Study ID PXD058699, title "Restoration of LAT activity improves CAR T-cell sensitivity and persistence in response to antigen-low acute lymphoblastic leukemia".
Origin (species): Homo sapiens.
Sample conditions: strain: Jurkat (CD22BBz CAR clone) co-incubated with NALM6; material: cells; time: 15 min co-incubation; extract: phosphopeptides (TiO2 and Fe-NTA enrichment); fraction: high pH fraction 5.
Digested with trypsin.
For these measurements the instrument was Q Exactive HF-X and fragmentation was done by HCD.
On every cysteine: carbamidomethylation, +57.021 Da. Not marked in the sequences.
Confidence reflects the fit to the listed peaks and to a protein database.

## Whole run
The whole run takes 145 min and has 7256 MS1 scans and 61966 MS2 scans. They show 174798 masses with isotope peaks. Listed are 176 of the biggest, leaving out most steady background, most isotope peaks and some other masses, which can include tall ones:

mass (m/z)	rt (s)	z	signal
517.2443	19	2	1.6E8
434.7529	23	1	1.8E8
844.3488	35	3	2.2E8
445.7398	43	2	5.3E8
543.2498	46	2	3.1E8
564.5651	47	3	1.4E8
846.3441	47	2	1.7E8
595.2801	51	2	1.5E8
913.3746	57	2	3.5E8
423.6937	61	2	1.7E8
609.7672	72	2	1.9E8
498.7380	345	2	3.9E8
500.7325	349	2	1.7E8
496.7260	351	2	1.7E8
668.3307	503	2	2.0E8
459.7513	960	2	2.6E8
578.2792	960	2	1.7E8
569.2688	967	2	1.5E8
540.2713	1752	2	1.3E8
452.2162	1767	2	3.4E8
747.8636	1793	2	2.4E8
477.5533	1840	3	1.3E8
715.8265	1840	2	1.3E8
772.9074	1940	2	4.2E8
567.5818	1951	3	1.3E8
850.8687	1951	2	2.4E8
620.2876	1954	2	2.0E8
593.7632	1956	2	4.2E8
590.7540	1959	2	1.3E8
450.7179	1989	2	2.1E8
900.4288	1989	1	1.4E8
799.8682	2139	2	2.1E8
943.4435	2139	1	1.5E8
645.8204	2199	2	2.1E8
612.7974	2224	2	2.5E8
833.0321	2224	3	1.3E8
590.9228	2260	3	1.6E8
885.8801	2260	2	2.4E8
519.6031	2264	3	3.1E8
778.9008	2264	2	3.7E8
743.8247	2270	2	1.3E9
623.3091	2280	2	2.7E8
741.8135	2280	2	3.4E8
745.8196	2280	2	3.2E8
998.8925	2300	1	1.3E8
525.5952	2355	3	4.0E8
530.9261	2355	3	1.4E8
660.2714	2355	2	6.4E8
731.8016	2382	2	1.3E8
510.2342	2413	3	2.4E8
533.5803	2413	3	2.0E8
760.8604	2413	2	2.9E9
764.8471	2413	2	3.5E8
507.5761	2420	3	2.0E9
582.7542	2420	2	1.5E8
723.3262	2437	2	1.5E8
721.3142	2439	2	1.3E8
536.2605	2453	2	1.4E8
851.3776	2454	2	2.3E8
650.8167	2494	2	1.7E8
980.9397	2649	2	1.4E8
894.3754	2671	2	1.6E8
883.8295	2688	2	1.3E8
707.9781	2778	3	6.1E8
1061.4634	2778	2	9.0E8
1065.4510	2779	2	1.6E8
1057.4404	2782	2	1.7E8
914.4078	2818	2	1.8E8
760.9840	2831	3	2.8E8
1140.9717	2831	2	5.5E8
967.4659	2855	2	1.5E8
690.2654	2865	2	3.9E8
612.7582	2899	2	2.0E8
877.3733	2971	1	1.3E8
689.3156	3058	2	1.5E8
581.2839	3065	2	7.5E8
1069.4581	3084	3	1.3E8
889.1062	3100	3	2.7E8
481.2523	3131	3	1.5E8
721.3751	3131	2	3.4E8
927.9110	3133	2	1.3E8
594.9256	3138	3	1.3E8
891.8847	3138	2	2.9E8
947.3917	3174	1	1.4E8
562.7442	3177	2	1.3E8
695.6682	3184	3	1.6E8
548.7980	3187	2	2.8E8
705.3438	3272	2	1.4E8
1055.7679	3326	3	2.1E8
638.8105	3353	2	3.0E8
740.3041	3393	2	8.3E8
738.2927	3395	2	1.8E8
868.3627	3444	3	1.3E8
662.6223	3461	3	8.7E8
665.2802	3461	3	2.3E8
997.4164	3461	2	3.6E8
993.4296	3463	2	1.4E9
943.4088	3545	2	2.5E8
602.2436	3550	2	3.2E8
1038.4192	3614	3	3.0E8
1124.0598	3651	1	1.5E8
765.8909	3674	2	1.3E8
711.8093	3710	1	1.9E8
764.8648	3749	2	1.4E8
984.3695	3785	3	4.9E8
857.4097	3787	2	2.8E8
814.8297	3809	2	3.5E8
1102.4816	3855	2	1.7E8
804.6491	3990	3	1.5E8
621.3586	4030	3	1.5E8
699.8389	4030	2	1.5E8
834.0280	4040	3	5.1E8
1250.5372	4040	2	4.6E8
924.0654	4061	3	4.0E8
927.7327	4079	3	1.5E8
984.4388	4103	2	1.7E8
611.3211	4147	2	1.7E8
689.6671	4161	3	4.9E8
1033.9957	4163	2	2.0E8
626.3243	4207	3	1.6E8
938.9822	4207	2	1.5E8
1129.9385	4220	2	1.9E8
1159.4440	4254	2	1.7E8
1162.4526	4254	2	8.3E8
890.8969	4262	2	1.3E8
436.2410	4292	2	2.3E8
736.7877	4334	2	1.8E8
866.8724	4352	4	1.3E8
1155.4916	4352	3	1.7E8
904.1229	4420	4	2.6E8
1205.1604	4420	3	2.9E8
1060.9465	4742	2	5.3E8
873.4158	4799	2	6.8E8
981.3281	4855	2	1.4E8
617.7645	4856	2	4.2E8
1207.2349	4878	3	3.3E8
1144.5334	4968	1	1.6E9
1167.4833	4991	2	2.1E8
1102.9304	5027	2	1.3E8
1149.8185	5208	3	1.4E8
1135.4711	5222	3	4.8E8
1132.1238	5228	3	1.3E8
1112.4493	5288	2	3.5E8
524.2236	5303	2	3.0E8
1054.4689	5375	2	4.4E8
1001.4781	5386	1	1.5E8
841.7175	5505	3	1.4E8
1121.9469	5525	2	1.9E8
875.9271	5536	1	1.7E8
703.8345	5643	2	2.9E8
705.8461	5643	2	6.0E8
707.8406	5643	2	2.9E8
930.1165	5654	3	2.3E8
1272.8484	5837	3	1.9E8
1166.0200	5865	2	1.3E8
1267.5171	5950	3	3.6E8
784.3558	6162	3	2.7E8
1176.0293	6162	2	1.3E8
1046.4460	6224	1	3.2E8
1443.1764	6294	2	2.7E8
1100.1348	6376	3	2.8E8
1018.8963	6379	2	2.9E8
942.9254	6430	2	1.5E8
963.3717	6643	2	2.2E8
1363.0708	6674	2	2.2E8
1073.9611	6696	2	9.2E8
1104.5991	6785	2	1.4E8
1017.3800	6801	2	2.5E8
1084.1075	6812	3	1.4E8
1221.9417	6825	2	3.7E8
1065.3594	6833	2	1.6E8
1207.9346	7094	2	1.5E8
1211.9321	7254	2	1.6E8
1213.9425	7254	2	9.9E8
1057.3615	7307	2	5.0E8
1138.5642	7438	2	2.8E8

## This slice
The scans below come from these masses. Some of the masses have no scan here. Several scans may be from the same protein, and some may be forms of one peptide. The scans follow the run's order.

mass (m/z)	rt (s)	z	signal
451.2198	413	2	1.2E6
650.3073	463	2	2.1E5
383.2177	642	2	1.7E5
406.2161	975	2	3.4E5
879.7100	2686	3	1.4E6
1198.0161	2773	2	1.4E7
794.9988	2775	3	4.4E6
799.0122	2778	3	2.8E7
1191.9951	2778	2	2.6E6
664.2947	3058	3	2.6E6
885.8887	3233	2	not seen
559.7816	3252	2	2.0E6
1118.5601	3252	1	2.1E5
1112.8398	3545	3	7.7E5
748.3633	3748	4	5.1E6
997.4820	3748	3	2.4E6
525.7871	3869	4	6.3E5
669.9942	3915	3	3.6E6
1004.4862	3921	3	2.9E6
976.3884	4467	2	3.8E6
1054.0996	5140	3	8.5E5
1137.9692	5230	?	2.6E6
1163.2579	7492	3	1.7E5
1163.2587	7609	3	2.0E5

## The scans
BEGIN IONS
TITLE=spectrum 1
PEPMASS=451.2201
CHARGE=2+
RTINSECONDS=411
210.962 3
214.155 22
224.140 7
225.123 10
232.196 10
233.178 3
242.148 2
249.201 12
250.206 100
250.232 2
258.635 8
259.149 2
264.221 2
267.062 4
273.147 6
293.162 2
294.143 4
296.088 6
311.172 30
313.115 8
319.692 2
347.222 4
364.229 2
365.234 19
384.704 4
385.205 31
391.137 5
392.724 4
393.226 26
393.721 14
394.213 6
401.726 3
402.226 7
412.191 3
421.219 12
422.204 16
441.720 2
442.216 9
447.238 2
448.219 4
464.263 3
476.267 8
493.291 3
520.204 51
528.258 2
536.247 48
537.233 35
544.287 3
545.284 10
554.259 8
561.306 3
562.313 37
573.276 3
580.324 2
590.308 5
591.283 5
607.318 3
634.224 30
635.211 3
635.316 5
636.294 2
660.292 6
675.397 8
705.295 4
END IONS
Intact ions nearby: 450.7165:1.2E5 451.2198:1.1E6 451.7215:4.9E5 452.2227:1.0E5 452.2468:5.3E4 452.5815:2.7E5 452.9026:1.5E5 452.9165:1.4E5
Putative IDs:
* QIS(+79.97)QDVK(+4.03) (prob. 99%)
Source protein: AMP deaminase 2 (AMPD2, Q01433)
Labelled peaks: y2 at 250.206, y3 at 365.234, y4 at 493.291, y5 at 660.292, b2 at 242.148, y2-H2O at 232.196, y2-NH3 at 233.178, y3-H2O at 347.222, y4-NH3 at 476.267, y5-H3PO4 at 562.313, y6-H3PO4 at 675.397, b2-H2O at 224.140, b2-NH3 at 225.123, b3-H3PO4 at 311.172, b3-H2O at 391.137, b5-H3PO4 at 554.259, b5-H2O at 634.224, b5-NH3 at 635.211, a2 at 214.155, prec-H3PO4^2 at 402.226, prec-H2O^2 at 442.216

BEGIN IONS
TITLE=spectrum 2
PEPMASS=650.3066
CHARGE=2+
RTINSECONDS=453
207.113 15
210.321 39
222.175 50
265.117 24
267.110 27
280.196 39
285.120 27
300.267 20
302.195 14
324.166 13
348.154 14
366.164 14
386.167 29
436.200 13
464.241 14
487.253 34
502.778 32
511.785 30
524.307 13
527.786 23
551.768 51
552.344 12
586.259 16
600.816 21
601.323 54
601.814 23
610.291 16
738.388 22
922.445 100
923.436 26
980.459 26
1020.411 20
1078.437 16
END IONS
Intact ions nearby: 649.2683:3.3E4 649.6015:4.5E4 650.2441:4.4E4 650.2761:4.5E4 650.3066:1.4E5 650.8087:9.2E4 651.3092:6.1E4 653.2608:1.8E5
Putative IDs:
* FK(+4.03)S(+79.97)DSGSLGDAK(+4.03) (prob. 75%)
* something unlisted (prob. 25%)
Source protein: Rho GTPase-activating protein 21 (ARHGAP21, Q5T5U3), if the peptide is right
Labelled peaks: y2 at 222.175, y8 at 738.388, y10 at 1020.411, b2 at 280.196, b10 at 1078.437, y10-H3PO4 at 922.445, y11-H3PO4^2 at 527.786, b4-H3PO4 at 464.241, b10-H3PO4 at 980.459, prec-H3PO4^2 at 601.323

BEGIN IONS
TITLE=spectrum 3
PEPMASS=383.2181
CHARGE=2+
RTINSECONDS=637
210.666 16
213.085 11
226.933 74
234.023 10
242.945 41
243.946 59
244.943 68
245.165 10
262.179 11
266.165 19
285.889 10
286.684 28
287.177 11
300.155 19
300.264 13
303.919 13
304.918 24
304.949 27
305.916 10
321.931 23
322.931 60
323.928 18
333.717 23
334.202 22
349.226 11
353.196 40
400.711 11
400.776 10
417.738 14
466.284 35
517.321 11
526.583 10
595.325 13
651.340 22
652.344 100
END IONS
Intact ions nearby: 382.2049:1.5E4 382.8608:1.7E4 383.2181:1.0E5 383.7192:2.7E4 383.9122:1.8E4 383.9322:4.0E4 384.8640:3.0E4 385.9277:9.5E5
Putative IDs:
* LGELSDK(+4.03) (prob. 99%)
Source protein: Clathrin interactor 1 (CLINT1, Q14677)
Labelled peaks: y2 at 266.165, y3 at 353.196, y4 at 466.284, y5 at 595.325, y6 at 652.344, b3 at 300.155

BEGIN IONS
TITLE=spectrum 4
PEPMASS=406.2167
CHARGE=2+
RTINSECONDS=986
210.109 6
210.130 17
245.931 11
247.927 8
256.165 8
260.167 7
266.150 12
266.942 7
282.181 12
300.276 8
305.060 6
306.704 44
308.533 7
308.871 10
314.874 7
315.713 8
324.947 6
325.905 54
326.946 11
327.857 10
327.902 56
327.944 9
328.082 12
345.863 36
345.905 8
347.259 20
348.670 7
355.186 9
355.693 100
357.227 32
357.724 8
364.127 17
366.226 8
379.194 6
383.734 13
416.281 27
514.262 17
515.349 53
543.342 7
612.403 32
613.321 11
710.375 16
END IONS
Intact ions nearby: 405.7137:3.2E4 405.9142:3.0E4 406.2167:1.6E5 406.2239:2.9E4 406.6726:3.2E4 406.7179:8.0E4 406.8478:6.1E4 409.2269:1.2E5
Putative IDs:
* TPVS(+79.97)PVK(+4.03) (prob. 99%)
Source protein: Ribosomal protein S6 kinase beta-1 (RPS6KB1, P23443) (or a close relative)
Labelled peaks: y3 at 347.259, y4 at 514.262, y5 at 613.321, y6 at 710.375, y6^2 at 355.693, y4-H3PO4 at 416.281, y5-H3PO4 at 515.349, y6-H3PO4 at 612.403, y6-H3PO4^2 at 306.704, prec-H3PO4^2 at 357.227, internal PVS(+79.97) at 364.127

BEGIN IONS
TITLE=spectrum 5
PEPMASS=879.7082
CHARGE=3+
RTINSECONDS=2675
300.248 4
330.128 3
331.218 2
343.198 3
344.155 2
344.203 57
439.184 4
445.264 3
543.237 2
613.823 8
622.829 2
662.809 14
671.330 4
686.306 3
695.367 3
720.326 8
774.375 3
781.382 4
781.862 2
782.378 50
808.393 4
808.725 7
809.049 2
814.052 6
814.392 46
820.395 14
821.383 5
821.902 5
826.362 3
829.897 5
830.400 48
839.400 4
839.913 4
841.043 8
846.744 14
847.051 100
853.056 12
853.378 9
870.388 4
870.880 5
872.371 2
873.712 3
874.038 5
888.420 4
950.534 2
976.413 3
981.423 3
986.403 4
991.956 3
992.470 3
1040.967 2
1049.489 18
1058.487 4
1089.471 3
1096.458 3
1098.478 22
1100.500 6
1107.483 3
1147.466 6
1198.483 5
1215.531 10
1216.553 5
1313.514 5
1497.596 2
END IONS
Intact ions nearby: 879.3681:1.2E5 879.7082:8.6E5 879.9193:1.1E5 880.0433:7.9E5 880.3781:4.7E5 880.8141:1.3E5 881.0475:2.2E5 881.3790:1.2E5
Putative IDs:
* R(+6.02)S(+79.97)VQEGENPDDGVR(+6.02)GS(+79.97)PPEDYR(+6.02) (prob. 99%)
Source protein: RNA-binding protein 34 (RBM34, P42696)
Labelled peaks: y2 at 344.203, y6 at 782.378, y11^2 at 662.809, y12^2 at 720.326, y14^2 at 826.362, y17^2 at 976.413, b2 at 330.128, b5 at 686.306, b7 at 872.371, b8 at 986.403, b10 at 1198.483, b11 at 1313.514, b20^2 at 1147.466, y11-H3PO4^2 at 613.823, y12-H3PO4^2 at 671.330, y18-H3PO4^2 at 991.956, y19-NH3^2 at 1096.458, b3-H3PO4 at 331.218, b8-H3PO4 at 888.420, b10-H3PO4 at 1100.500, b11-H3PO4 at 1215.531, b19-H3PO4^2 at 1040.967, b20-H3PO4^2 at 1098.478, prec-H3PO4^3 at 847.051, prec-H2O^3 at 873.712, prec-NH3^3 at 874.038, internal PPED at 439.184

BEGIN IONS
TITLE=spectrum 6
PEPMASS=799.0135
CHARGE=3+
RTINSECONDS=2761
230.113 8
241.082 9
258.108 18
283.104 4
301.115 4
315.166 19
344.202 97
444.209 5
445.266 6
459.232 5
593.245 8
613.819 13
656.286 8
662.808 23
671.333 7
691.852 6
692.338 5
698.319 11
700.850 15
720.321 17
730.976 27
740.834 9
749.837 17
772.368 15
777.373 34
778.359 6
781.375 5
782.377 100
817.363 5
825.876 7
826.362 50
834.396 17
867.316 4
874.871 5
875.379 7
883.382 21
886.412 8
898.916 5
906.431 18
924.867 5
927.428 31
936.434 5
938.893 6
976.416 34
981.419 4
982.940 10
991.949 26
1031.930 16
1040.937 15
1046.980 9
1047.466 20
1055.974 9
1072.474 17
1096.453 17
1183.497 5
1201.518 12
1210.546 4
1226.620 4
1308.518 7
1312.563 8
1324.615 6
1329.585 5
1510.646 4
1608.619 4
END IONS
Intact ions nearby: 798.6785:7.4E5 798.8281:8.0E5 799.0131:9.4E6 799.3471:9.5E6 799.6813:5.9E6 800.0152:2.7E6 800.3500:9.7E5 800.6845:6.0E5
Against scan 5, this peptide measures about 242.08 Da lighter. Recurring here: scan 5's y2, y6, y11^2, y12^2, y14^2 and y17^2.
Putative IDs:
* SVQEGENPDDGVR(+6.02)GS(+79.97)PPEDYR(+6.02) (prob. 99%)
Source protein: RNA-binding protein 34 (RBM34, P42696)
Labelled peaks: y2 at 344.202, y3 at 459.232, y6 at 782.377, y11 at 1324.615, y11^2 at 662.808, y12^2 at 720.321, y14^2 at 826.362, y15^2 at 883.382, y17^2 at 976.416, y18^2 at 1040.937, b3 at 315.166, b4 at 444.209, y11-H3PO4^2 at 613.819, y12-H3PO4^2 at 671.333, y14-H3PO4^2 at 777.373, y14-H2O^2 at 817.363, y15-H3PO4^2 at 834.396, y15-NH3^2 at 874.871, y16-H3PO4^2 at 898.916, y16-H2O^2 at 938.893, y17-H3PO4^2 at 927.428, y18-H3PO4^2 at 991.949, y18-H2O^2 at 1031.930, y19-H3PO4^2 at 1055.974, y19-NH3^2 at 1096.453, internal QE-CO at 230.113, internal QE at 258.108, internal GEN-H2O at 283.104, internal GEN at 301.115, y15-NH3^2+i at 875.379

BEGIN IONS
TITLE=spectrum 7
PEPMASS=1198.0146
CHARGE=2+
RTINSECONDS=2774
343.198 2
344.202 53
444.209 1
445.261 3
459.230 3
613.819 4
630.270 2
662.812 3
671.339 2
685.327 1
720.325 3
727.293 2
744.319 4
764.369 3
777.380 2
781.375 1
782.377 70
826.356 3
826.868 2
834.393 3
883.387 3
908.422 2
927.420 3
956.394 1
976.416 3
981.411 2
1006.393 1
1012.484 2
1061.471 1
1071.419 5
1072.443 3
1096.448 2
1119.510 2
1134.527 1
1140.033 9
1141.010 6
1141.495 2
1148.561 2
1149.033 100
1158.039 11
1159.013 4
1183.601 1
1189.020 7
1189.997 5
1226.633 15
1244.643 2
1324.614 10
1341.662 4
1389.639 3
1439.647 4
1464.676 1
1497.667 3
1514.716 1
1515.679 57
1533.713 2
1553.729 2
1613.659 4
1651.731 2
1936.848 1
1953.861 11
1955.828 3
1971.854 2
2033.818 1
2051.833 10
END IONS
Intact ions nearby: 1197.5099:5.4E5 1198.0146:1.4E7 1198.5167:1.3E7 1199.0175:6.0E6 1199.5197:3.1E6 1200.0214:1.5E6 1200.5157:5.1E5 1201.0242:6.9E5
The same neutral mass as scan 6, at another charge and at about the same time. Recurring here: scan 6's y3, y6, y11, y11^2, y12^2, y14^2, y15^2 and y17^2.
Putative IDs:
* SVQEGENPDDGVR(+6.02)GS(+79.97)PPEDYR(+6.02) (prob. 99%)
Source protein: RNA-binding protein 34 (RBM34, P42696)
Labelled peaks: y2 at 344.202, y3 at 459.230, y5 at 685.327, y6 at 782.377, y8 at 1006.393, y11 at 1324.614, y11^2 at 662.812, y12 at 1439.647, y12^2 at 720.325, y14 at 1651.731, y14^2 at 826.356, y15^2 at 883.387, y17^2 at 976.416, b4 at 444.209, b6 at 630.270, b7 at 744.319, b9 at 956.394, b10 at 1071.419, b13 at 1389.639, b15 at 1613.659, b19 at 2051.833, y6-H2O at 764.369, y8-H3PO4 at 908.422, y11-H3PO4 at 1226.633, y11-H3PO4^2 at 613.819, y12-H3PO4 at 1341.662, y12-H3PO4^2 at 671.339, y14-H3PO4 at 1553.729, y14-H3PO4^2 at 777.380, y15-H3PO4^2 at 834.393, y17-H3PO4^2 at 927.420, y19-NH3^2 at 1096.448, b7-NH3 at 727.293, b15-H3PO4 at 1515.679, b19-H3PO4 at 1953.861, b19-H2O at 2033.818, prec-H3PO4^2 at 1149.033, prec-H2O^2 at 1189.020

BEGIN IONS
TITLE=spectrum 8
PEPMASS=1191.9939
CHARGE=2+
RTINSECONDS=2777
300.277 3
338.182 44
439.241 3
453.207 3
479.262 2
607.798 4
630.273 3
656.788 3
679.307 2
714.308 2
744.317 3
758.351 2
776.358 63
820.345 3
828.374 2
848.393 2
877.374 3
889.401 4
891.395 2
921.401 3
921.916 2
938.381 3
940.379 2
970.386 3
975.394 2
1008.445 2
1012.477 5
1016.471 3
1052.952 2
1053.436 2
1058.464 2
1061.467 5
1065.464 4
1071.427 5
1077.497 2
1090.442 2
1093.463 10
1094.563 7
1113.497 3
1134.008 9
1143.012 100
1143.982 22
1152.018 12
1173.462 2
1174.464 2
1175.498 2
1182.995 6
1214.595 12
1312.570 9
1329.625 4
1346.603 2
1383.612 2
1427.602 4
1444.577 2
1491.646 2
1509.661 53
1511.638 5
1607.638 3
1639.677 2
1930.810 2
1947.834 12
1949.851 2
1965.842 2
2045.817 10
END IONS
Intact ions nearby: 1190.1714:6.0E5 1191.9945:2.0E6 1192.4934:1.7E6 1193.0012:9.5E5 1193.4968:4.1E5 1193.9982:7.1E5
Against scan 7, the neutral mass is about 12.04 Da lighter. Shared peaks include scan 7's b6, b7 and b10. Shifted by that mass, divided by the ion's charge: that scan's y11 to 1312.570, y11^2 to 656.788, y12 to 1427.602, y12^2 to 714.308, y14 to 1639.677.
Putative IDs:
* SVQEGENPDDGVRGS(+79.97)PPEDYR (prob. 99%)
Source protein: RNA-binding protein 34 (RBM34, P42696)
Labelled peaks: y2 at 338.182, y3 at 453.207, y5 at 679.307, y6 at 776.358, y11 at 1312.570, y11^2 at 656.788, y12 at 1427.602, y12^2 at 714.308, y14 at 1639.677, y14^2 at 820.345, y15^2 at 877.374, y17^2 at 970.386, b6 at 630.273, b7 at 744.317, b10 at 1071.427, b13 at 1383.612, b15 at 1607.638, b18 at 1930.810, b19 at 2045.817, y6-H2O at 758.351, y11-H3PO4 at 1214.595, y11-H3PO4^2 at 607.798, y12-H3PO4 at 1329.625, y15-H3PO4^2 at 828.374, y17-H3PO4^2 at 921.401, y19-NH3^2 at 1090.442, b9-H2O at 938.381, b15-H3PO4 at 1509.661, b19-H3PO4 at 1947.834, prec-H3PO4^2 at 1143.012, prec-H2O^2 at 1182.995

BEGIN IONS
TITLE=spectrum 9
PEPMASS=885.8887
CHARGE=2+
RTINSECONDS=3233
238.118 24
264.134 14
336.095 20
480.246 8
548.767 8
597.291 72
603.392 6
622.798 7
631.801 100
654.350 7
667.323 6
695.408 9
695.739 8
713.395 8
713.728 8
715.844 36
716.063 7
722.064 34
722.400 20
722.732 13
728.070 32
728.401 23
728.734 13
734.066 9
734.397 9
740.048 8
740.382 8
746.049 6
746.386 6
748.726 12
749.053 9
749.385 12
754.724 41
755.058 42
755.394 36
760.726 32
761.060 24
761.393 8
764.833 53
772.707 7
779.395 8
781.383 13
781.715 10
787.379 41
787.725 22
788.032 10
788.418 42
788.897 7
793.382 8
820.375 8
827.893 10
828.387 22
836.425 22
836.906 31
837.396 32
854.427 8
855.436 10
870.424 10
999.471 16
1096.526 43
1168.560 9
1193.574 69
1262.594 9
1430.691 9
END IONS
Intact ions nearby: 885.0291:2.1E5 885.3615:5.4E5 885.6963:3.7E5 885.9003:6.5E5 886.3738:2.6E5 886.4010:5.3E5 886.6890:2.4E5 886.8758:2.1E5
Putative IDs:
* LEPAS(+79.97)PPEDTSAEVSR(+6.02) (prob. 90%)
Source protein: General transcription factor II-I repeat domain-containing protein 1 (GTF2IRD1, Q9UHL9)
Labelled peaks: y6 at 654.350, y7 at 755.394, y8 at 870.424, y9 at 999.471, y10 at 1096.526, y10^2 at 548.767, y11 at 1193.574, y11^2 at 597.291, y14^2 at 764.833, y12-H3PO4 at 1262.594, y12-H3PO4^2 at 631.801, y13-H3PO4^2 at 667.323, y14-H3PO4 at 1430.691, y14-H3PO4^2 at 715.844, b5-H3PO4 at 480.246, prec-H3PO4^2 at 836.906, internal PAS(+79.97) at 336.095

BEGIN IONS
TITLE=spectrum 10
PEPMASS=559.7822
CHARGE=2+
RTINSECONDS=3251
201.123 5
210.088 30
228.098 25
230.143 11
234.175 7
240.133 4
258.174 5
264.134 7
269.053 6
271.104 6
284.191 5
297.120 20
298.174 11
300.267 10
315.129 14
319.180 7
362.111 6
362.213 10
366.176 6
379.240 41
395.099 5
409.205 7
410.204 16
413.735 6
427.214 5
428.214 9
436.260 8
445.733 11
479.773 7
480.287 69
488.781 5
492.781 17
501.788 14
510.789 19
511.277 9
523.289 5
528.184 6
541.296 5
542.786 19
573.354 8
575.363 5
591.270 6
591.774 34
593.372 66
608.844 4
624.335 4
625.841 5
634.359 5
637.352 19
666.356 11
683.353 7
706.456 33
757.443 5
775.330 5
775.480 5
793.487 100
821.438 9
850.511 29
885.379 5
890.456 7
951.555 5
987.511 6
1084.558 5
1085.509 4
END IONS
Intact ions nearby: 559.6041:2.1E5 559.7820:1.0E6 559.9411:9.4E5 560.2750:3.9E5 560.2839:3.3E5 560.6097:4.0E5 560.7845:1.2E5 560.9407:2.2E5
Putative IDs:
* S(+79.97)TGSLLTPTR(+6.02) (prob. 85%)
* ST(+79.97)GSLLTPTR(+6.02) (prob. 10%)
Localization is not certain.
Source protein: Rho GTPase-activating protein 21 (ARHGAP21, Q5T5U3)
Labelled peaks, assuming the first: y3 at 379.240, y4 at 480.287, y5 at 593.372, y6 at 706.456, y7 at 793.487, y8 at 850.511, y9 at 951.555, b2 at 269.053, y3-NH3 at 362.213, y5-H2O at 575.363, y7-H2O at 775.480, b3-H3PO4 at 228.098, b4-H3PO4 at 315.129, b4-H2O at 395.099, b5-H3PO4 at 428.214, b6-H3PO4 at 541.296, prec-H3PO4^2 at 510.789, internal SL at 201.123

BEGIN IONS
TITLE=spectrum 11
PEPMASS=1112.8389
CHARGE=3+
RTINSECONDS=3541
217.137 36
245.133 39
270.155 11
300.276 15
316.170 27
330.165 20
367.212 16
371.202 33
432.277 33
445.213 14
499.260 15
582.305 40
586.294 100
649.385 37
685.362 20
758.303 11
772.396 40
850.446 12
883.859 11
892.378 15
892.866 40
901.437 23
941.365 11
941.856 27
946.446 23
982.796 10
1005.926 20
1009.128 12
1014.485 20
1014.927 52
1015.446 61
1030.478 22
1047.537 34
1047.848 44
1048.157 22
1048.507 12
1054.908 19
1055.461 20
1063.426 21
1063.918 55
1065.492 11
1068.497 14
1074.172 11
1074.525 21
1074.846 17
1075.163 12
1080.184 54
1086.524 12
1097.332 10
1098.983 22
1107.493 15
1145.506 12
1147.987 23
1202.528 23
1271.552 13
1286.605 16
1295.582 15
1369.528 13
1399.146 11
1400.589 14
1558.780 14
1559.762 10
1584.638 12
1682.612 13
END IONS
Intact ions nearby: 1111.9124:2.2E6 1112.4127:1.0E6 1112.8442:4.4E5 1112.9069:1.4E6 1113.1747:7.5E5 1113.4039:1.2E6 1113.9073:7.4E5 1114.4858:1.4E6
Putative IDs:
* TIDLGAAAHYTGDK(+4.03)ASPDQNAS(+79.97)THT(+79.97)PQSSVK(+4.03) (prob. 15%)
* TIDLGAAAHYTGDK(+4.03)AS(+79.97)PDQNASTHT(+79.97)PQSSVK(+4.03) (prob. 15%)
* TIDLGAAAHYTGDK(+4.03)AS(+79.97)PDQNAS(+79.97)THTPQSSVK(+4.03) (prob. 5%)
* TIDLGAAAHYTGDK(+4.03)AS(+79.97)PDQNAST(+79.97)HTPQSSVK(+4.03) (prob. 5%)
* something unlisted (prob. 60%)
Localization is not certain.
Source protein: Clathrin interactor 1 (CLINT1, Q14677), if the peptide is right
Labelled peaks, assuming the first: y6 at 649.385, y9 at 1068.497, b3 at 330.165, b9 at 850.446, b12^2 at 586.294, b13 at 1286.605, b16-H2O at 1558.780, b16-NH3 at 1559.762, b25-H3PO4^2 at 1295.582, prec-H3PO4^3 at 1080.184

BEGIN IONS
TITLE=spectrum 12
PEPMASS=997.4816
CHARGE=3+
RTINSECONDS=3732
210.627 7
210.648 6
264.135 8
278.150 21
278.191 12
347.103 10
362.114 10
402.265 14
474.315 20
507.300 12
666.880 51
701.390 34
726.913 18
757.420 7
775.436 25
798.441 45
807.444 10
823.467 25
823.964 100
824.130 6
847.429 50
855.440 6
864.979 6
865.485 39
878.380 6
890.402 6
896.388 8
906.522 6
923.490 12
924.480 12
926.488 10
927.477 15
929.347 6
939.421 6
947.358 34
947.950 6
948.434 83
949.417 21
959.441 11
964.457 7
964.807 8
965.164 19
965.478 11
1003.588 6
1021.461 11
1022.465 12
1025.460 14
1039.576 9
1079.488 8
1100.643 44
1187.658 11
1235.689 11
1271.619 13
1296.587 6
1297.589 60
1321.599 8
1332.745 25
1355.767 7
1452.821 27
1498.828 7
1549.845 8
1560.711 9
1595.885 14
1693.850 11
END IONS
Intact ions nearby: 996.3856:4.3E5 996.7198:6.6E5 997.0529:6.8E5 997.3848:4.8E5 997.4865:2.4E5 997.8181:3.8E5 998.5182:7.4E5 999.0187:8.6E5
Putative IDs:
* AFK(+4.03)PEETSSNSDPPS(+79.97)PPVLNNSHPVPR(+6.02) (prob. 90%)
Source protein: Zinc finger C3H1 domain-containing protein (ZFC3H1, O60293)
Labelled peaks: y2 at 278.191, y4 at 474.315, y8 at 926.488, y9 at 1039.576, y11 at 1235.689, y12 at 1332.745, y12^2 at 666.880, y15 at 1693.850, y15^2 at 847.429, b12 at 1297.589, b16^2 at 878.380, y13-H3PO4^2 at 701.390, y14-H3PO4 at 1498.828, y15-H3PO4 at 1595.885, y15-H3PO4^2 at 798.441, y24-H3PO4^2 at 1271.619, b9-NH3 at 964.457, b15-H3PO4 at 1560.711, prec-H3PO4^3 at 964.807

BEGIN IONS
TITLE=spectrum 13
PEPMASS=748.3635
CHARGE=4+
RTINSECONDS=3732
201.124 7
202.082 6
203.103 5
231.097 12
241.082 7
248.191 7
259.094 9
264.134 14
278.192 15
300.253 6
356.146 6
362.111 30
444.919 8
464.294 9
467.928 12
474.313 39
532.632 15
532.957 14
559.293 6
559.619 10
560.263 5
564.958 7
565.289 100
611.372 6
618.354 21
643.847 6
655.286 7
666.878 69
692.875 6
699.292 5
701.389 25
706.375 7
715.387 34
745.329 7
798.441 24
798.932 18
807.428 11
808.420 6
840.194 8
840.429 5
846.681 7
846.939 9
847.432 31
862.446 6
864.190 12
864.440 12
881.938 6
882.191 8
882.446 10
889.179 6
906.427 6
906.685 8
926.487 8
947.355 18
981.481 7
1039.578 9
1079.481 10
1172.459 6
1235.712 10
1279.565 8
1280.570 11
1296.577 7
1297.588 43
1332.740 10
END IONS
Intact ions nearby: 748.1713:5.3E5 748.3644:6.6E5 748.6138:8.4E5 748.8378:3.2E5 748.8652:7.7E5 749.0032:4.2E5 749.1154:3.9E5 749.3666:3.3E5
Same neutral mass as scan 12, in a different charge state and at about the same time. Recurring here: scan 12's y2, y4, y8, y9, y11, y12, y12^2 and y15^2.
Putative IDs:
* AFK(+4.03)PEETSSNSDPPS(+79.97)PPVLNNSHPVPR(+6.02) (prob. 90%)
Source protein: Zinc finger C3H1 domain-containing protein (ZFC3H1, O60293)
Labelled peaks: y2 at 278.192, y4 at 474.313, y5 at 611.372, y8 at 926.487, y9 at 1039.578, y11 at 1235.712, y11^2 at 618.354, y12 at 1332.740, y12^2 at 666.878, y12^3 at 444.919, y15^2 at 847.432, y15^3 at 565.289, b6 at 706.375, b7 at 807.428, b9 at 981.481, b12 at 1297.588, y13-H3PO4^2 at 701.389, y15-H3PO4^2 at 798.441, b12-H2O at 1279.565, b12-NH3 at 1280.570, internal SN at 202.082, internal ET-CO at 203.103, internal ET at 231.097, internal EE-H2O at 241.082, internal EE at 259.094, internal PEE at 356.146, internal PPS(+79.97) at 362.111, internal PPS(+79.97)PPV at 655.286

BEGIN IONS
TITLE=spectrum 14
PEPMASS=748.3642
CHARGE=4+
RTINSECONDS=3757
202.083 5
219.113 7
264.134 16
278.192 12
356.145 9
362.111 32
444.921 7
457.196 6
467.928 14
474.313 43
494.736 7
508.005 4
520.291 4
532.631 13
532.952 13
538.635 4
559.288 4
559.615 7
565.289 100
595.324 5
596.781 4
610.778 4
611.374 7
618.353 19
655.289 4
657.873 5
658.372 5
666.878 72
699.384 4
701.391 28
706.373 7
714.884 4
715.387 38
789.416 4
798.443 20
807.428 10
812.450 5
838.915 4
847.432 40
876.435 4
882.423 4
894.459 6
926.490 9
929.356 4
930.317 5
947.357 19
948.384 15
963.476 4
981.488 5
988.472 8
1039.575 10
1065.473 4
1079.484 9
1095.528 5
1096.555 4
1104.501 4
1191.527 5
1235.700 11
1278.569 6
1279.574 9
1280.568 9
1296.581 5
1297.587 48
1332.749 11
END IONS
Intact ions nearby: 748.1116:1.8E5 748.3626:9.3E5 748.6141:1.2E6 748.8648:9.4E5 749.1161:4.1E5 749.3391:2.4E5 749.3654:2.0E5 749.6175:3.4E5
The same precursor as scan 13 and at about the same time. Recurring here: scan 13's y9, y11, y11^2, y12, y12^2, y12^3, y15^2 and y15^3.
Putative IDs:
* AFK(+4.03)PEETSSNSDPPS(+79.97)PPVLNNSHPVPR(+6.02) (prob. 99%)
Source protein: Zinc finger C3H1 domain-containing protein (ZFC3H1, O60293)
Labelled peaks: y2 at 278.192, y4 at 474.313, y5 at 611.374, y7 at 812.450, y8 at 926.490, y9 at 1039.575, y9^2 at 520.291, y11 at 1235.700, y11^2 at 618.353, y12 at 1332.749, y12^2 at 666.878, y12^3 at 444.921, y15^2 at 847.432, y15^3 at 565.289, b2 at 219.113, b6 at 706.373, b8 at 894.459, b9 at 981.488, b10 at 1095.528, b12 at 1297.587, y12-H2O^2 at 657.873, y13-H3PO4^2 at 701.391, y15-H3PO4^2 at 798.443, y15-NH3^2 at 838.915, b7-H2O at 789.416, b8-H2O at 876.435, b9-H2O at 963.476, b12-H2O at 1279.574, b12-NH3 at 1280.568, internal SN at 202.083, internal PEE at 356.145, internal PPS(+79.97) at 362.111, internal PEET at 457.196, internal PPS(+79.97)PPV at 655.289, y12-H2O^2+i at 658.372

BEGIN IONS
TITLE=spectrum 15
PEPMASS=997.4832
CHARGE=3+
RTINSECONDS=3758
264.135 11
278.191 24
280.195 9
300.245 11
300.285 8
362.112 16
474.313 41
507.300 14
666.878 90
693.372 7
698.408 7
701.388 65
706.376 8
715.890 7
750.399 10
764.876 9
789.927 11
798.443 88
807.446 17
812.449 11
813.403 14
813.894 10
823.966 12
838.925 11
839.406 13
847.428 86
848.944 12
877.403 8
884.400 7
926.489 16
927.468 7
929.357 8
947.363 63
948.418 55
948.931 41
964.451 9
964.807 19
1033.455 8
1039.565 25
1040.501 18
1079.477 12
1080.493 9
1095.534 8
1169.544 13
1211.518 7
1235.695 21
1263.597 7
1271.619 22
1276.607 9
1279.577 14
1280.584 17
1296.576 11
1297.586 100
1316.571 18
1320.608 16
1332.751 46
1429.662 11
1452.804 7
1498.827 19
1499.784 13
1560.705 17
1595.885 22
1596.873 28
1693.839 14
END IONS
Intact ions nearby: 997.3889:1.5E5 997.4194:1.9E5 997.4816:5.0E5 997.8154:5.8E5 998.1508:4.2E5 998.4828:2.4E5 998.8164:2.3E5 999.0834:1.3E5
Same neutral mass as scan 14, at another charge and at about the same time. Shared peaks include that scan's y4, y7, y8, y9, y11, y12, y12^2 and y15^2.
Putative IDs:
* AFK(+4.03)PEETSSNSDPPS(+79.97)PPVLNNSHPVPR(+6.02) (prob. 99%)
Source protein: Zinc finger C3H1 domain-containing protein (ZFC3H1, O60293)
Labelled peaks: y2 at 278.191, y4 at 474.313, y6 at 698.408, y7 at 812.449, y8 at 926.489, y9 at 1039.565, y11 at 1235.695, y12 at 1332.751, y12^2 at 666.878, y15 at 1693.839, y15^2 at 847.428, y24^2 at 1320.608, b6 at 706.376, b10 at 1095.534, b12 at 1297.586, y13-H3PO4^2 at 701.388, y14-H3PO4 at 1498.827, y15-H3PO4 at 1595.885, y15-H3PO4^2 at 798.443, y15-NH3^2 at 838.925, y24-H3PO4^2 at 1271.619, b9-NH3 at 964.451, b12-H2O at 1279.577, b15-H3PO4 at 1560.705, internal FK(+4.03) at 280.195, internal PPS(+79.97) at 362.112, b12-H2O+i at 1280.584

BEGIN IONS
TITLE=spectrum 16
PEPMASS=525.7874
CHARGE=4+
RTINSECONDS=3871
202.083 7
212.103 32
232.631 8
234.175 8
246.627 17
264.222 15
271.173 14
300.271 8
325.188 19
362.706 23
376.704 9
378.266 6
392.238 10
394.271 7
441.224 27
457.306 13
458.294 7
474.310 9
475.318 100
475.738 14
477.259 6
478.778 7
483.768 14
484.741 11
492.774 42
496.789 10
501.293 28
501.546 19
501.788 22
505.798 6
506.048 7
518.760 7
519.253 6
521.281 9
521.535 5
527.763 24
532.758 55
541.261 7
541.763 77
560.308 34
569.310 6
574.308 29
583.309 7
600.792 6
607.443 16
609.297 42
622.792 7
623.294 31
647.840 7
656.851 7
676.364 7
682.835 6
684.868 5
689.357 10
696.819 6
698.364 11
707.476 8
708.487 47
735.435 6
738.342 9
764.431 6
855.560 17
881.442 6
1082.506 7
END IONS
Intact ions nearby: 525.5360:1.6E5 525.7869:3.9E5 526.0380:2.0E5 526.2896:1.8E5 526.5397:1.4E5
Putative IDs:
* R(+6.02)R(+6.02)S(+79.97)FLESNYFTK(+4.03)PNLK(+4.03) (prob. 99%)
Source protein: Zinc finger C3H1 domain-containing protein (ZFC3H1, O60293)
Labelled peaks: y2 at 264.222, y3 at 378.266, y4 at 475.318, y5 at 607.443, y6 at 708.487, y7 at 855.560, b3^2 at 246.627, b5^2 at 376.704, b6 at 881.442, b6^2 at 441.224, b7^2 at 484.741, b8^2 at 541.763, b9^2 at 623.294, y4-H2O at 457.306, y4-NH3 at 458.294, b3-H3PO4 at 394.271, b4-H3PO4^2 at 271.173, b6-H3PO4^2 at 392.238, b7-H2O^2 at 475.738, b8-H3PO4^2 at 492.774, b8-H2O^2 at 532.758, b9-H3PO4^2 at 574.308, b10-H3PO4^2 at 647.840, b11-H3PO4^2 at 698.364, b11-H2O^2 at 738.342, b12-H3PO4^2 at 764.431, prec-H3PO4^4 at 501.293, prec-H2O^4 at 521.281, prec-NH3^4 at 521.535, internal SN at 202.083, internal PN at 212.103, internal TK(+4.03) at 234.175, internal PNL at 325.188, prec-H3PO4^4+i at 501.546

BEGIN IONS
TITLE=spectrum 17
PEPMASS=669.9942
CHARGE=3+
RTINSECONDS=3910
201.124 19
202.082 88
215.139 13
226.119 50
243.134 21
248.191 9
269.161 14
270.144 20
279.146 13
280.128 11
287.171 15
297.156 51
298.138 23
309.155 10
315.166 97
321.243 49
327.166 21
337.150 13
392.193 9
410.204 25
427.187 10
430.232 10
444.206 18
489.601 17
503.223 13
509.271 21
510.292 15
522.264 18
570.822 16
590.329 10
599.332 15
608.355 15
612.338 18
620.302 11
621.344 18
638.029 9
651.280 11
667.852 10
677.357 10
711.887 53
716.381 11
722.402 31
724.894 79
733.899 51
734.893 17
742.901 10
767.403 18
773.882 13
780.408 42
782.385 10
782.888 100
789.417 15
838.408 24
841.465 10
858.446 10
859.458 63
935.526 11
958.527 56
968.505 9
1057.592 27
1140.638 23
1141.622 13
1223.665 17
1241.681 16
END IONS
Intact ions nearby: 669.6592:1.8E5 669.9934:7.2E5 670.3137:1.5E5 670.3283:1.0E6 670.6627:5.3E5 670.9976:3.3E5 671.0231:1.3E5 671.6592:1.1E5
Putative IDs:
* NSLEPQTT(+79.97)VVHNATDGIK(+4.03) (prob. 90%)
* NSLEPQT(+79.97)TVVHNATDGIK(+4.03) (prob. 5%)
Localization is not certain.
Source protein: Isoform 9 of Calcium/calmodulin-dependent protein kinase type II subunit gamma (CAMK2G, Q13555-9)
Labelled peaks, assuming the first: y3 at 321.243, y5^2 at 269.161, y6 at 608.355, y7 at 722.402, y8 at 859.458, y8^2 at 430.232, y9 at 958.527, y10 at 1057.592, y14^2 at 782.888, b2 at 202.082, b3 at 315.166, b4 at 444.206, y11-H3PO4 at 1140.638, y11-H3PO4^2 at 570.822, y12-H3PO4 at 1241.681, y12-H3PO4^2 at 621.344, y14-H3PO4^2 at 733.899, y14-H2O^2 at 773.882, y15-H2O^2 at 838.408, b3-H2O at 297.156, b3-NH3 at 298.138, b4-NH3 at 427.187, a3 at 287.171, internal SL at 201.124, internal LE-CO at 215.139, internal PQ at 226.119, internal LE at 243.134, internal PQT-H2O at 309.155, internal PQT at 327.166

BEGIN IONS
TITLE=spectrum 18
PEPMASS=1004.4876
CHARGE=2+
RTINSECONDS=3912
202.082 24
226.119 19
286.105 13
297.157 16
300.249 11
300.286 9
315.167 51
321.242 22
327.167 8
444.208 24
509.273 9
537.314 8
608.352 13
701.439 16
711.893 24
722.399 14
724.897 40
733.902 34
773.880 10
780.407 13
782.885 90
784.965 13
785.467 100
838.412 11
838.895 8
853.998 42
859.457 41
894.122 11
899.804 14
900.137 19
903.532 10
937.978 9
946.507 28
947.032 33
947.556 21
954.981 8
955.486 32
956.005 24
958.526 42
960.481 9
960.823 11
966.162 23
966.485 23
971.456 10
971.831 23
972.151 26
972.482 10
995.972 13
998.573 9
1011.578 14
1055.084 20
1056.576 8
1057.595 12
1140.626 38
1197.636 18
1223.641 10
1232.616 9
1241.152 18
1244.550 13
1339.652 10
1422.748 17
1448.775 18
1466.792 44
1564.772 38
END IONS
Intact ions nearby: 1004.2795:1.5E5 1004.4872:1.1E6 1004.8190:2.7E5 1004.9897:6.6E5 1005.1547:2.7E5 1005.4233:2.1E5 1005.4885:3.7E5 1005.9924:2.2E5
Same neutral mass as scan 17, in a different charge state and at about the same time. Recurring here: scan 17's b4, y3, y6, y7, y8, y9, y10 and y14^2.
Putative IDs:
* NSLEPQTT(+79.97)VVHNATDGIK(+4.03) (prob. 80%)
* NSLEPQT(+79.97)TVVHNATDGIK(+4.03) (prob. 20%)
Localization is not certain.
Source protein: Isoform 9 of Calcium/calmodulin-dependent protein kinase type II subunit gamma (CAMK2G, Q13555-9)
Labelled peaks, assuming the first: y3 at 321.242, y5 at 537.314, y6 at 608.352, y7 at 722.399, y8 at 859.457, y9 at 958.526, y10 at 1057.595, y12 at 1339.652, y14 at 1564.772, y14^2 at 782.885, b2 at 202.082, b3 at 315.167, b4 at 444.208, y11-H3PO4 at 1140.626, y14-H3PO4 at 1466.792, y14-H3PO4^2 at 733.902, y14-H2O^2 at 773.880, y15-NH3^2 at 838.895, b3-H2O at 297.157, prec-NH3^2 at 995.972, internal PQ at 226.119, internal PQT at 327.167

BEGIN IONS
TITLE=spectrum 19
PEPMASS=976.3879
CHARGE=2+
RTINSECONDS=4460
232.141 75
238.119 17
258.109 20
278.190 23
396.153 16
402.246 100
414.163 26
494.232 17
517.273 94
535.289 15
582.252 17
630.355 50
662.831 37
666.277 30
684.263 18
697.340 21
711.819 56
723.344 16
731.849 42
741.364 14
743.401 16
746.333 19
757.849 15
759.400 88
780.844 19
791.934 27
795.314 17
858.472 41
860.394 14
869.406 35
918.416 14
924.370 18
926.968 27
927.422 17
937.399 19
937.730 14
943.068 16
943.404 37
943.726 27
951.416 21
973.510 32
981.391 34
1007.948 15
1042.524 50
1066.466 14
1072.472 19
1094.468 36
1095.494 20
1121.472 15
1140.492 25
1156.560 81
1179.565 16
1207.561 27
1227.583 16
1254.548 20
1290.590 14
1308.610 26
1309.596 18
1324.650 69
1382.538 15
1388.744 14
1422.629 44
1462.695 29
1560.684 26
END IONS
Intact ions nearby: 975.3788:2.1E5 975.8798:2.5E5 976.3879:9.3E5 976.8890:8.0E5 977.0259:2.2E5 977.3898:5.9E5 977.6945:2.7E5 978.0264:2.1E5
Putative IDs:
* TSSSS(+79.97)PANS(+79.97)DVEIDGIGR (prob. 80%)
* TS(+79.97)SSSPANS(+79.97)DVEIDGIGR (prob. 10%)
* TSS(+79.97)SSPANS(+79.97)DVEIDGIGR (prob. 5%)
Localization is not certain.
Source protein: Zinc finger C3H1 domain-containing protein (ZFC3H1, O60293)
Labelled peaks, assuming the first: y2 at 232.141, y4 at 402.246, y5 at 517.273, y6 at 630.355, y7 at 759.400, y8 at 858.472, y10 at 1140.492, y11 at 1254.548, y13 at 1422.629, y13^2 at 711.819, y14^2 at 795.314, y10-H3PO4 at 1042.524, y11-H3PO4 at 1156.560, y12-H3PO4 at 1227.583, y13-H3PO4 at 1324.650, y13-H3PO4^2 at 662.831, y14-H3PO4^2 at 746.333, b3-H2O at 258.109

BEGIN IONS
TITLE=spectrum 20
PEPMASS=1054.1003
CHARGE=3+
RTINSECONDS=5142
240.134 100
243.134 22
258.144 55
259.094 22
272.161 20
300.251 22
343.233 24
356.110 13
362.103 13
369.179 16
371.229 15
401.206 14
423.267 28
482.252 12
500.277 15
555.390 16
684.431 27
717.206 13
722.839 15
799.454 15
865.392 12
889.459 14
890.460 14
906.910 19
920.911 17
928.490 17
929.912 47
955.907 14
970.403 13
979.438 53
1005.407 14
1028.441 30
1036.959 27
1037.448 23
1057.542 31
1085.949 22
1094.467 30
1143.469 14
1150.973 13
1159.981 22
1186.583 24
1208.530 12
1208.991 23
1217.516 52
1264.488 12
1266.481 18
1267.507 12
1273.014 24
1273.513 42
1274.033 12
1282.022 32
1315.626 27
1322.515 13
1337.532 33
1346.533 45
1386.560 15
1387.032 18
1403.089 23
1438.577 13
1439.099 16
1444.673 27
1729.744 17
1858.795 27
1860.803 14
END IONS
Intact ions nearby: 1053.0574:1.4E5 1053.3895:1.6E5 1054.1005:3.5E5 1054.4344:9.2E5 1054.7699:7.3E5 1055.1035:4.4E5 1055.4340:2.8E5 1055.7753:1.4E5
Putative IDs:
* VSALEEDMDDVESS(+79.97)EEEEEEDEK(+4.03)LER(+6.02) (prob. 55%)
* VSALEEDMDDVES(+79.97)SEEEEEEDEK(+4.03)LER(+6.02) (prob. 45%)
Localization is not certain.
Source protein: Pre-mRNA-splicing factor 38A (PRPF38A, Q8NAV1)
Labelled peaks, assuming the first: y3 at 423.267, y4 at 555.390, y5 at 684.431, y6 at 799.454, y7 at 928.490, y8 at 1057.542, y9 at 1186.583, y10 at 1315.626, y11 at 1444.673, y11^2 at 722.839, y16^2 at 1028.441, y17^2 at 1085.949, y18^2 at 1143.469, y19^2 at 1208.991, y20^2 at 1266.481, b3 at 258.144, b4 at 371.229, b5 at 500.277, y14-H3PO4 at 1729.744, y14-H3PO4^2 at 865.392, y15-H3PO4 at 1858.795, y15-H3PO4^2 at 929.912, y16-H3PO4^2 at 979.438, y17-H3PO4^2 at 1036.959, y18-H3PO4^2 at 1094.467, y19-H3PO4^2 at 1159.981, y20-H3PO4^2 at 1217.516, y21-H3PO4^2 at 1282.022, y21-NH3^2 at 1322.515, y22-H3PO4^2 at 1346.533, y22-NH3^2 at 1387.032, y23-H3PO4^2 at 1403.089, b3-H2O at 240.134, b5-H2O at 482.252, a4 at 343.233, internal LE at 243.134, internal EE at 259.094, internal SAL at 272.161, internal DMD at 362.103, internal SALE at 401.206

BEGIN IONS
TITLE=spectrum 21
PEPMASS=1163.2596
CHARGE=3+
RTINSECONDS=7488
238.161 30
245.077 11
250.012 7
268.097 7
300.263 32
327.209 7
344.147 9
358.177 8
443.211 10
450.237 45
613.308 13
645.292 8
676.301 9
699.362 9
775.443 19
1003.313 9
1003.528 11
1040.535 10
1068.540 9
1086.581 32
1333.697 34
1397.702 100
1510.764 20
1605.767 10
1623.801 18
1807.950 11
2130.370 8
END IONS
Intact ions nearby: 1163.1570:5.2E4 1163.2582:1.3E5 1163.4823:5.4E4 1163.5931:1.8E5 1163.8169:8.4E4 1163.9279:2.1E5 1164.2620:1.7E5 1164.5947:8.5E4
Putative IDs:
* EDVVLGR(+6.02)PMT(+79.97)PTQIGPSLLPIM(+15.99)WQLYPDGR(+6.02) (prob. 80%)
* EDVVLGR(+6.02)PMTPT(+79.97)QIGPSLLPIM(+15.99)WQLYPDGR(+6.02) (prob. 10%)
Localization is not certain.
Source protein: T-cell leukemia/lymphoma protein 1A (TCL1A, P56279)
Labelled peaks, assuming the first: y2 at 238.161, y4 at 450.237, y8 at 1040.535, y11 at 1397.702, y11^2 at 699.362, y12 at 1510.764, y15 at 1807.950, b2 at 245.077, b3 at 344.147, b4 at 443.211, b6 at 613.308, b7 at 775.443, b9 at 1003.528, b14 at 1623.801, y11-CH4SO at 1333.697, b10-H3PO4 at 1086.581, b14-H2O at 1605.767

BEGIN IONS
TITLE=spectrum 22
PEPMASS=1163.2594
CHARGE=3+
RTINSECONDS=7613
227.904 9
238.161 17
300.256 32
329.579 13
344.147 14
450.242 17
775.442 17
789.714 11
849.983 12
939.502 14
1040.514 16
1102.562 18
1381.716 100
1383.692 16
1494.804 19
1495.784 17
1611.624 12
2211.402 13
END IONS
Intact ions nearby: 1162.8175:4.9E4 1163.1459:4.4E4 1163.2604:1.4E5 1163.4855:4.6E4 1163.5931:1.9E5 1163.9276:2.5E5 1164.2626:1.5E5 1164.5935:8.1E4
Putative IDs:
* EDVVLGR(+6.02)PM(+15.99)T(+79.97)PTQIGPSLLPIMWQLYPDGR(+6.02) (prob. 55%)
* EDVVLGR(+6.02)PM(+15.99)TPTQIGPS(+79.97)LLPIMWQLYPDGR(+6.02) (prob. 20%)
* EDVVLGR(+6.02)PM(+15.99)TPT(+79.97)QIGPSLLPIMWQLYPDGR(+6.02) (prob. 10%)
Localization is not certain.
Source protein: T-cell leukemia/lymphoma protein 1A (TCL1A, P56279)
Labelled peaks, assuming the first: y2 at 238.161, y4 at 450.242, y11 at 1381.716, y12 at 1494.804, b3 at 344.147, b7 at 775.442, b20^2 at 1102.562

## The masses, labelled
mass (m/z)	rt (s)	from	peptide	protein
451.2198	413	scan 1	QIS(+79.97)QDVK(+4.03)	AMPD2
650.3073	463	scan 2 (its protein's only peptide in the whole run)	FK(+4.03)S(+79.97)DSGSLGDAK(+4.03) (uncertain)	ARHGAP21, if the peptide is right (rests on one peptide)
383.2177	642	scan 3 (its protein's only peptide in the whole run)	LGELSDK(+4.03)	CLINT1 (rests on one peptide)
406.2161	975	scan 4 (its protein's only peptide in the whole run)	TPVS(+79.97)PVK(+4.03)	RPS6KB1 (or a close relative) (rests on one peptide)
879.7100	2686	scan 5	R(+6.02)S(+79.97)VQEGENPDDGVR(+6.02)GS(+79.97)PPEDYR(+6.02)	RBM34
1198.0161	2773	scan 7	SVQEGENPDDGVR(+6.02)GS(+79.97)PPEDYR(+6.02)	RBM34
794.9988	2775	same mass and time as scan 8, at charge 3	SVQEGENPDDGVRGS(+79.97)PPEDYR	RBM34
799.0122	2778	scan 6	SVQEGENPDDGVR(+6.02)GS(+79.97)PPEDYR(+6.02)	RBM34
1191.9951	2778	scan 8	SVQEGENPDDGVRGS(+79.97)PPEDYR	RBM34
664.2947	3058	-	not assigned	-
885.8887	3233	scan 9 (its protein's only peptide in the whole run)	LEPAS(+79.97)PPEDTSAEVSR(+6.02)	GTF2IRD1 (rests on one peptide)
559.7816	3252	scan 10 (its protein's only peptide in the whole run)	S(+79.97)TGSLLTPTR(+6.02) (site uncertain)	ARHGAP21 (rests on one peptide)
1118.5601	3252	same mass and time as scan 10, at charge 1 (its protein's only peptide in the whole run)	S(+79.97)TGSLLTPTR(+6.02) (site uncertain)	ARHGAP21 (rests on one peptide)
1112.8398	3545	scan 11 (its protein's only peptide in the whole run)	TIDLGAAAHYTGDK(+4.03)ASPDQNAS(+79.97)THT(+79.97)PQSSVK(+4.03) (only a guess)	CLINT1, if the peptide is right (rests on one peptide)
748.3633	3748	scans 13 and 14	AFK(+4.03)PEETSSNSDPPS(+79.97)PPVLNNSHPVPR(+6.02)	ZFC3H1
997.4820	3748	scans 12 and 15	AFK(+4.03)PEETSSNSDPPS(+79.97)PPVLNNSHPVPR(+6.02)	ZFC3H1
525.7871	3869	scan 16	R(+6.02)R(+6.02)S(+79.97)FLESNYFTK(+4.03)PNLK(+4.03)	ZFC3H1
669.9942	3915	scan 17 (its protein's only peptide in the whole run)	NSLEPQTT(+79.97)VVHNATDGIK(+4.03) (site uncertain)	CAMK2G (rests on one peptide)
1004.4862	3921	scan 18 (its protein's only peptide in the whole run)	NSLEPQTT(+79.97)VVHNATDGIK(+4.03) (site uncertain)	CAMK2G (rests on one peptide)
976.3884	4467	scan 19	TSSSS(+79.97)PANS(+79.97)DVEIDGIGR (site uncertain)	ZFC3H1
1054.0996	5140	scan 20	VSALEEDMDDVESS(+79.97)EEEEEEDEK(+4.03)LER(+6.02) (site uncertain)	PRPF38A
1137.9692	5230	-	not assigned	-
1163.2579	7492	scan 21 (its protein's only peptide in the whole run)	EDVVLGR(+6.02)PMT(+79.97)PTQIGPSLLPIM(+15.99)WQLYPDGR(+6.02) (site uncertain)	TCL1A (rests on one peptide)
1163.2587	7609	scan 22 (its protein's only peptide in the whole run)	EDVVLGR(+6.02)PM(+15.99)T(+79.97)PTQIGPSLLPIMWQLYPDGR(+6.02) (site uncertain)	TCL1A (rests on one peptide)

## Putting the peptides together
- Scans 5, 6, 7 and 8: 2 peptides of RNA-binding protein 34 (RBM34, P42696). These scans cover residues 13-34 of its 430 residues.
- Scans 12, 13, 14, 15, 16 and 19: 3 peptides of Zinc finger C3H1 domain-containing protein (ZFC3H1, O60293). These scans cover residues 641-667, 801-818 and 1044-1059 of its 1989 residues.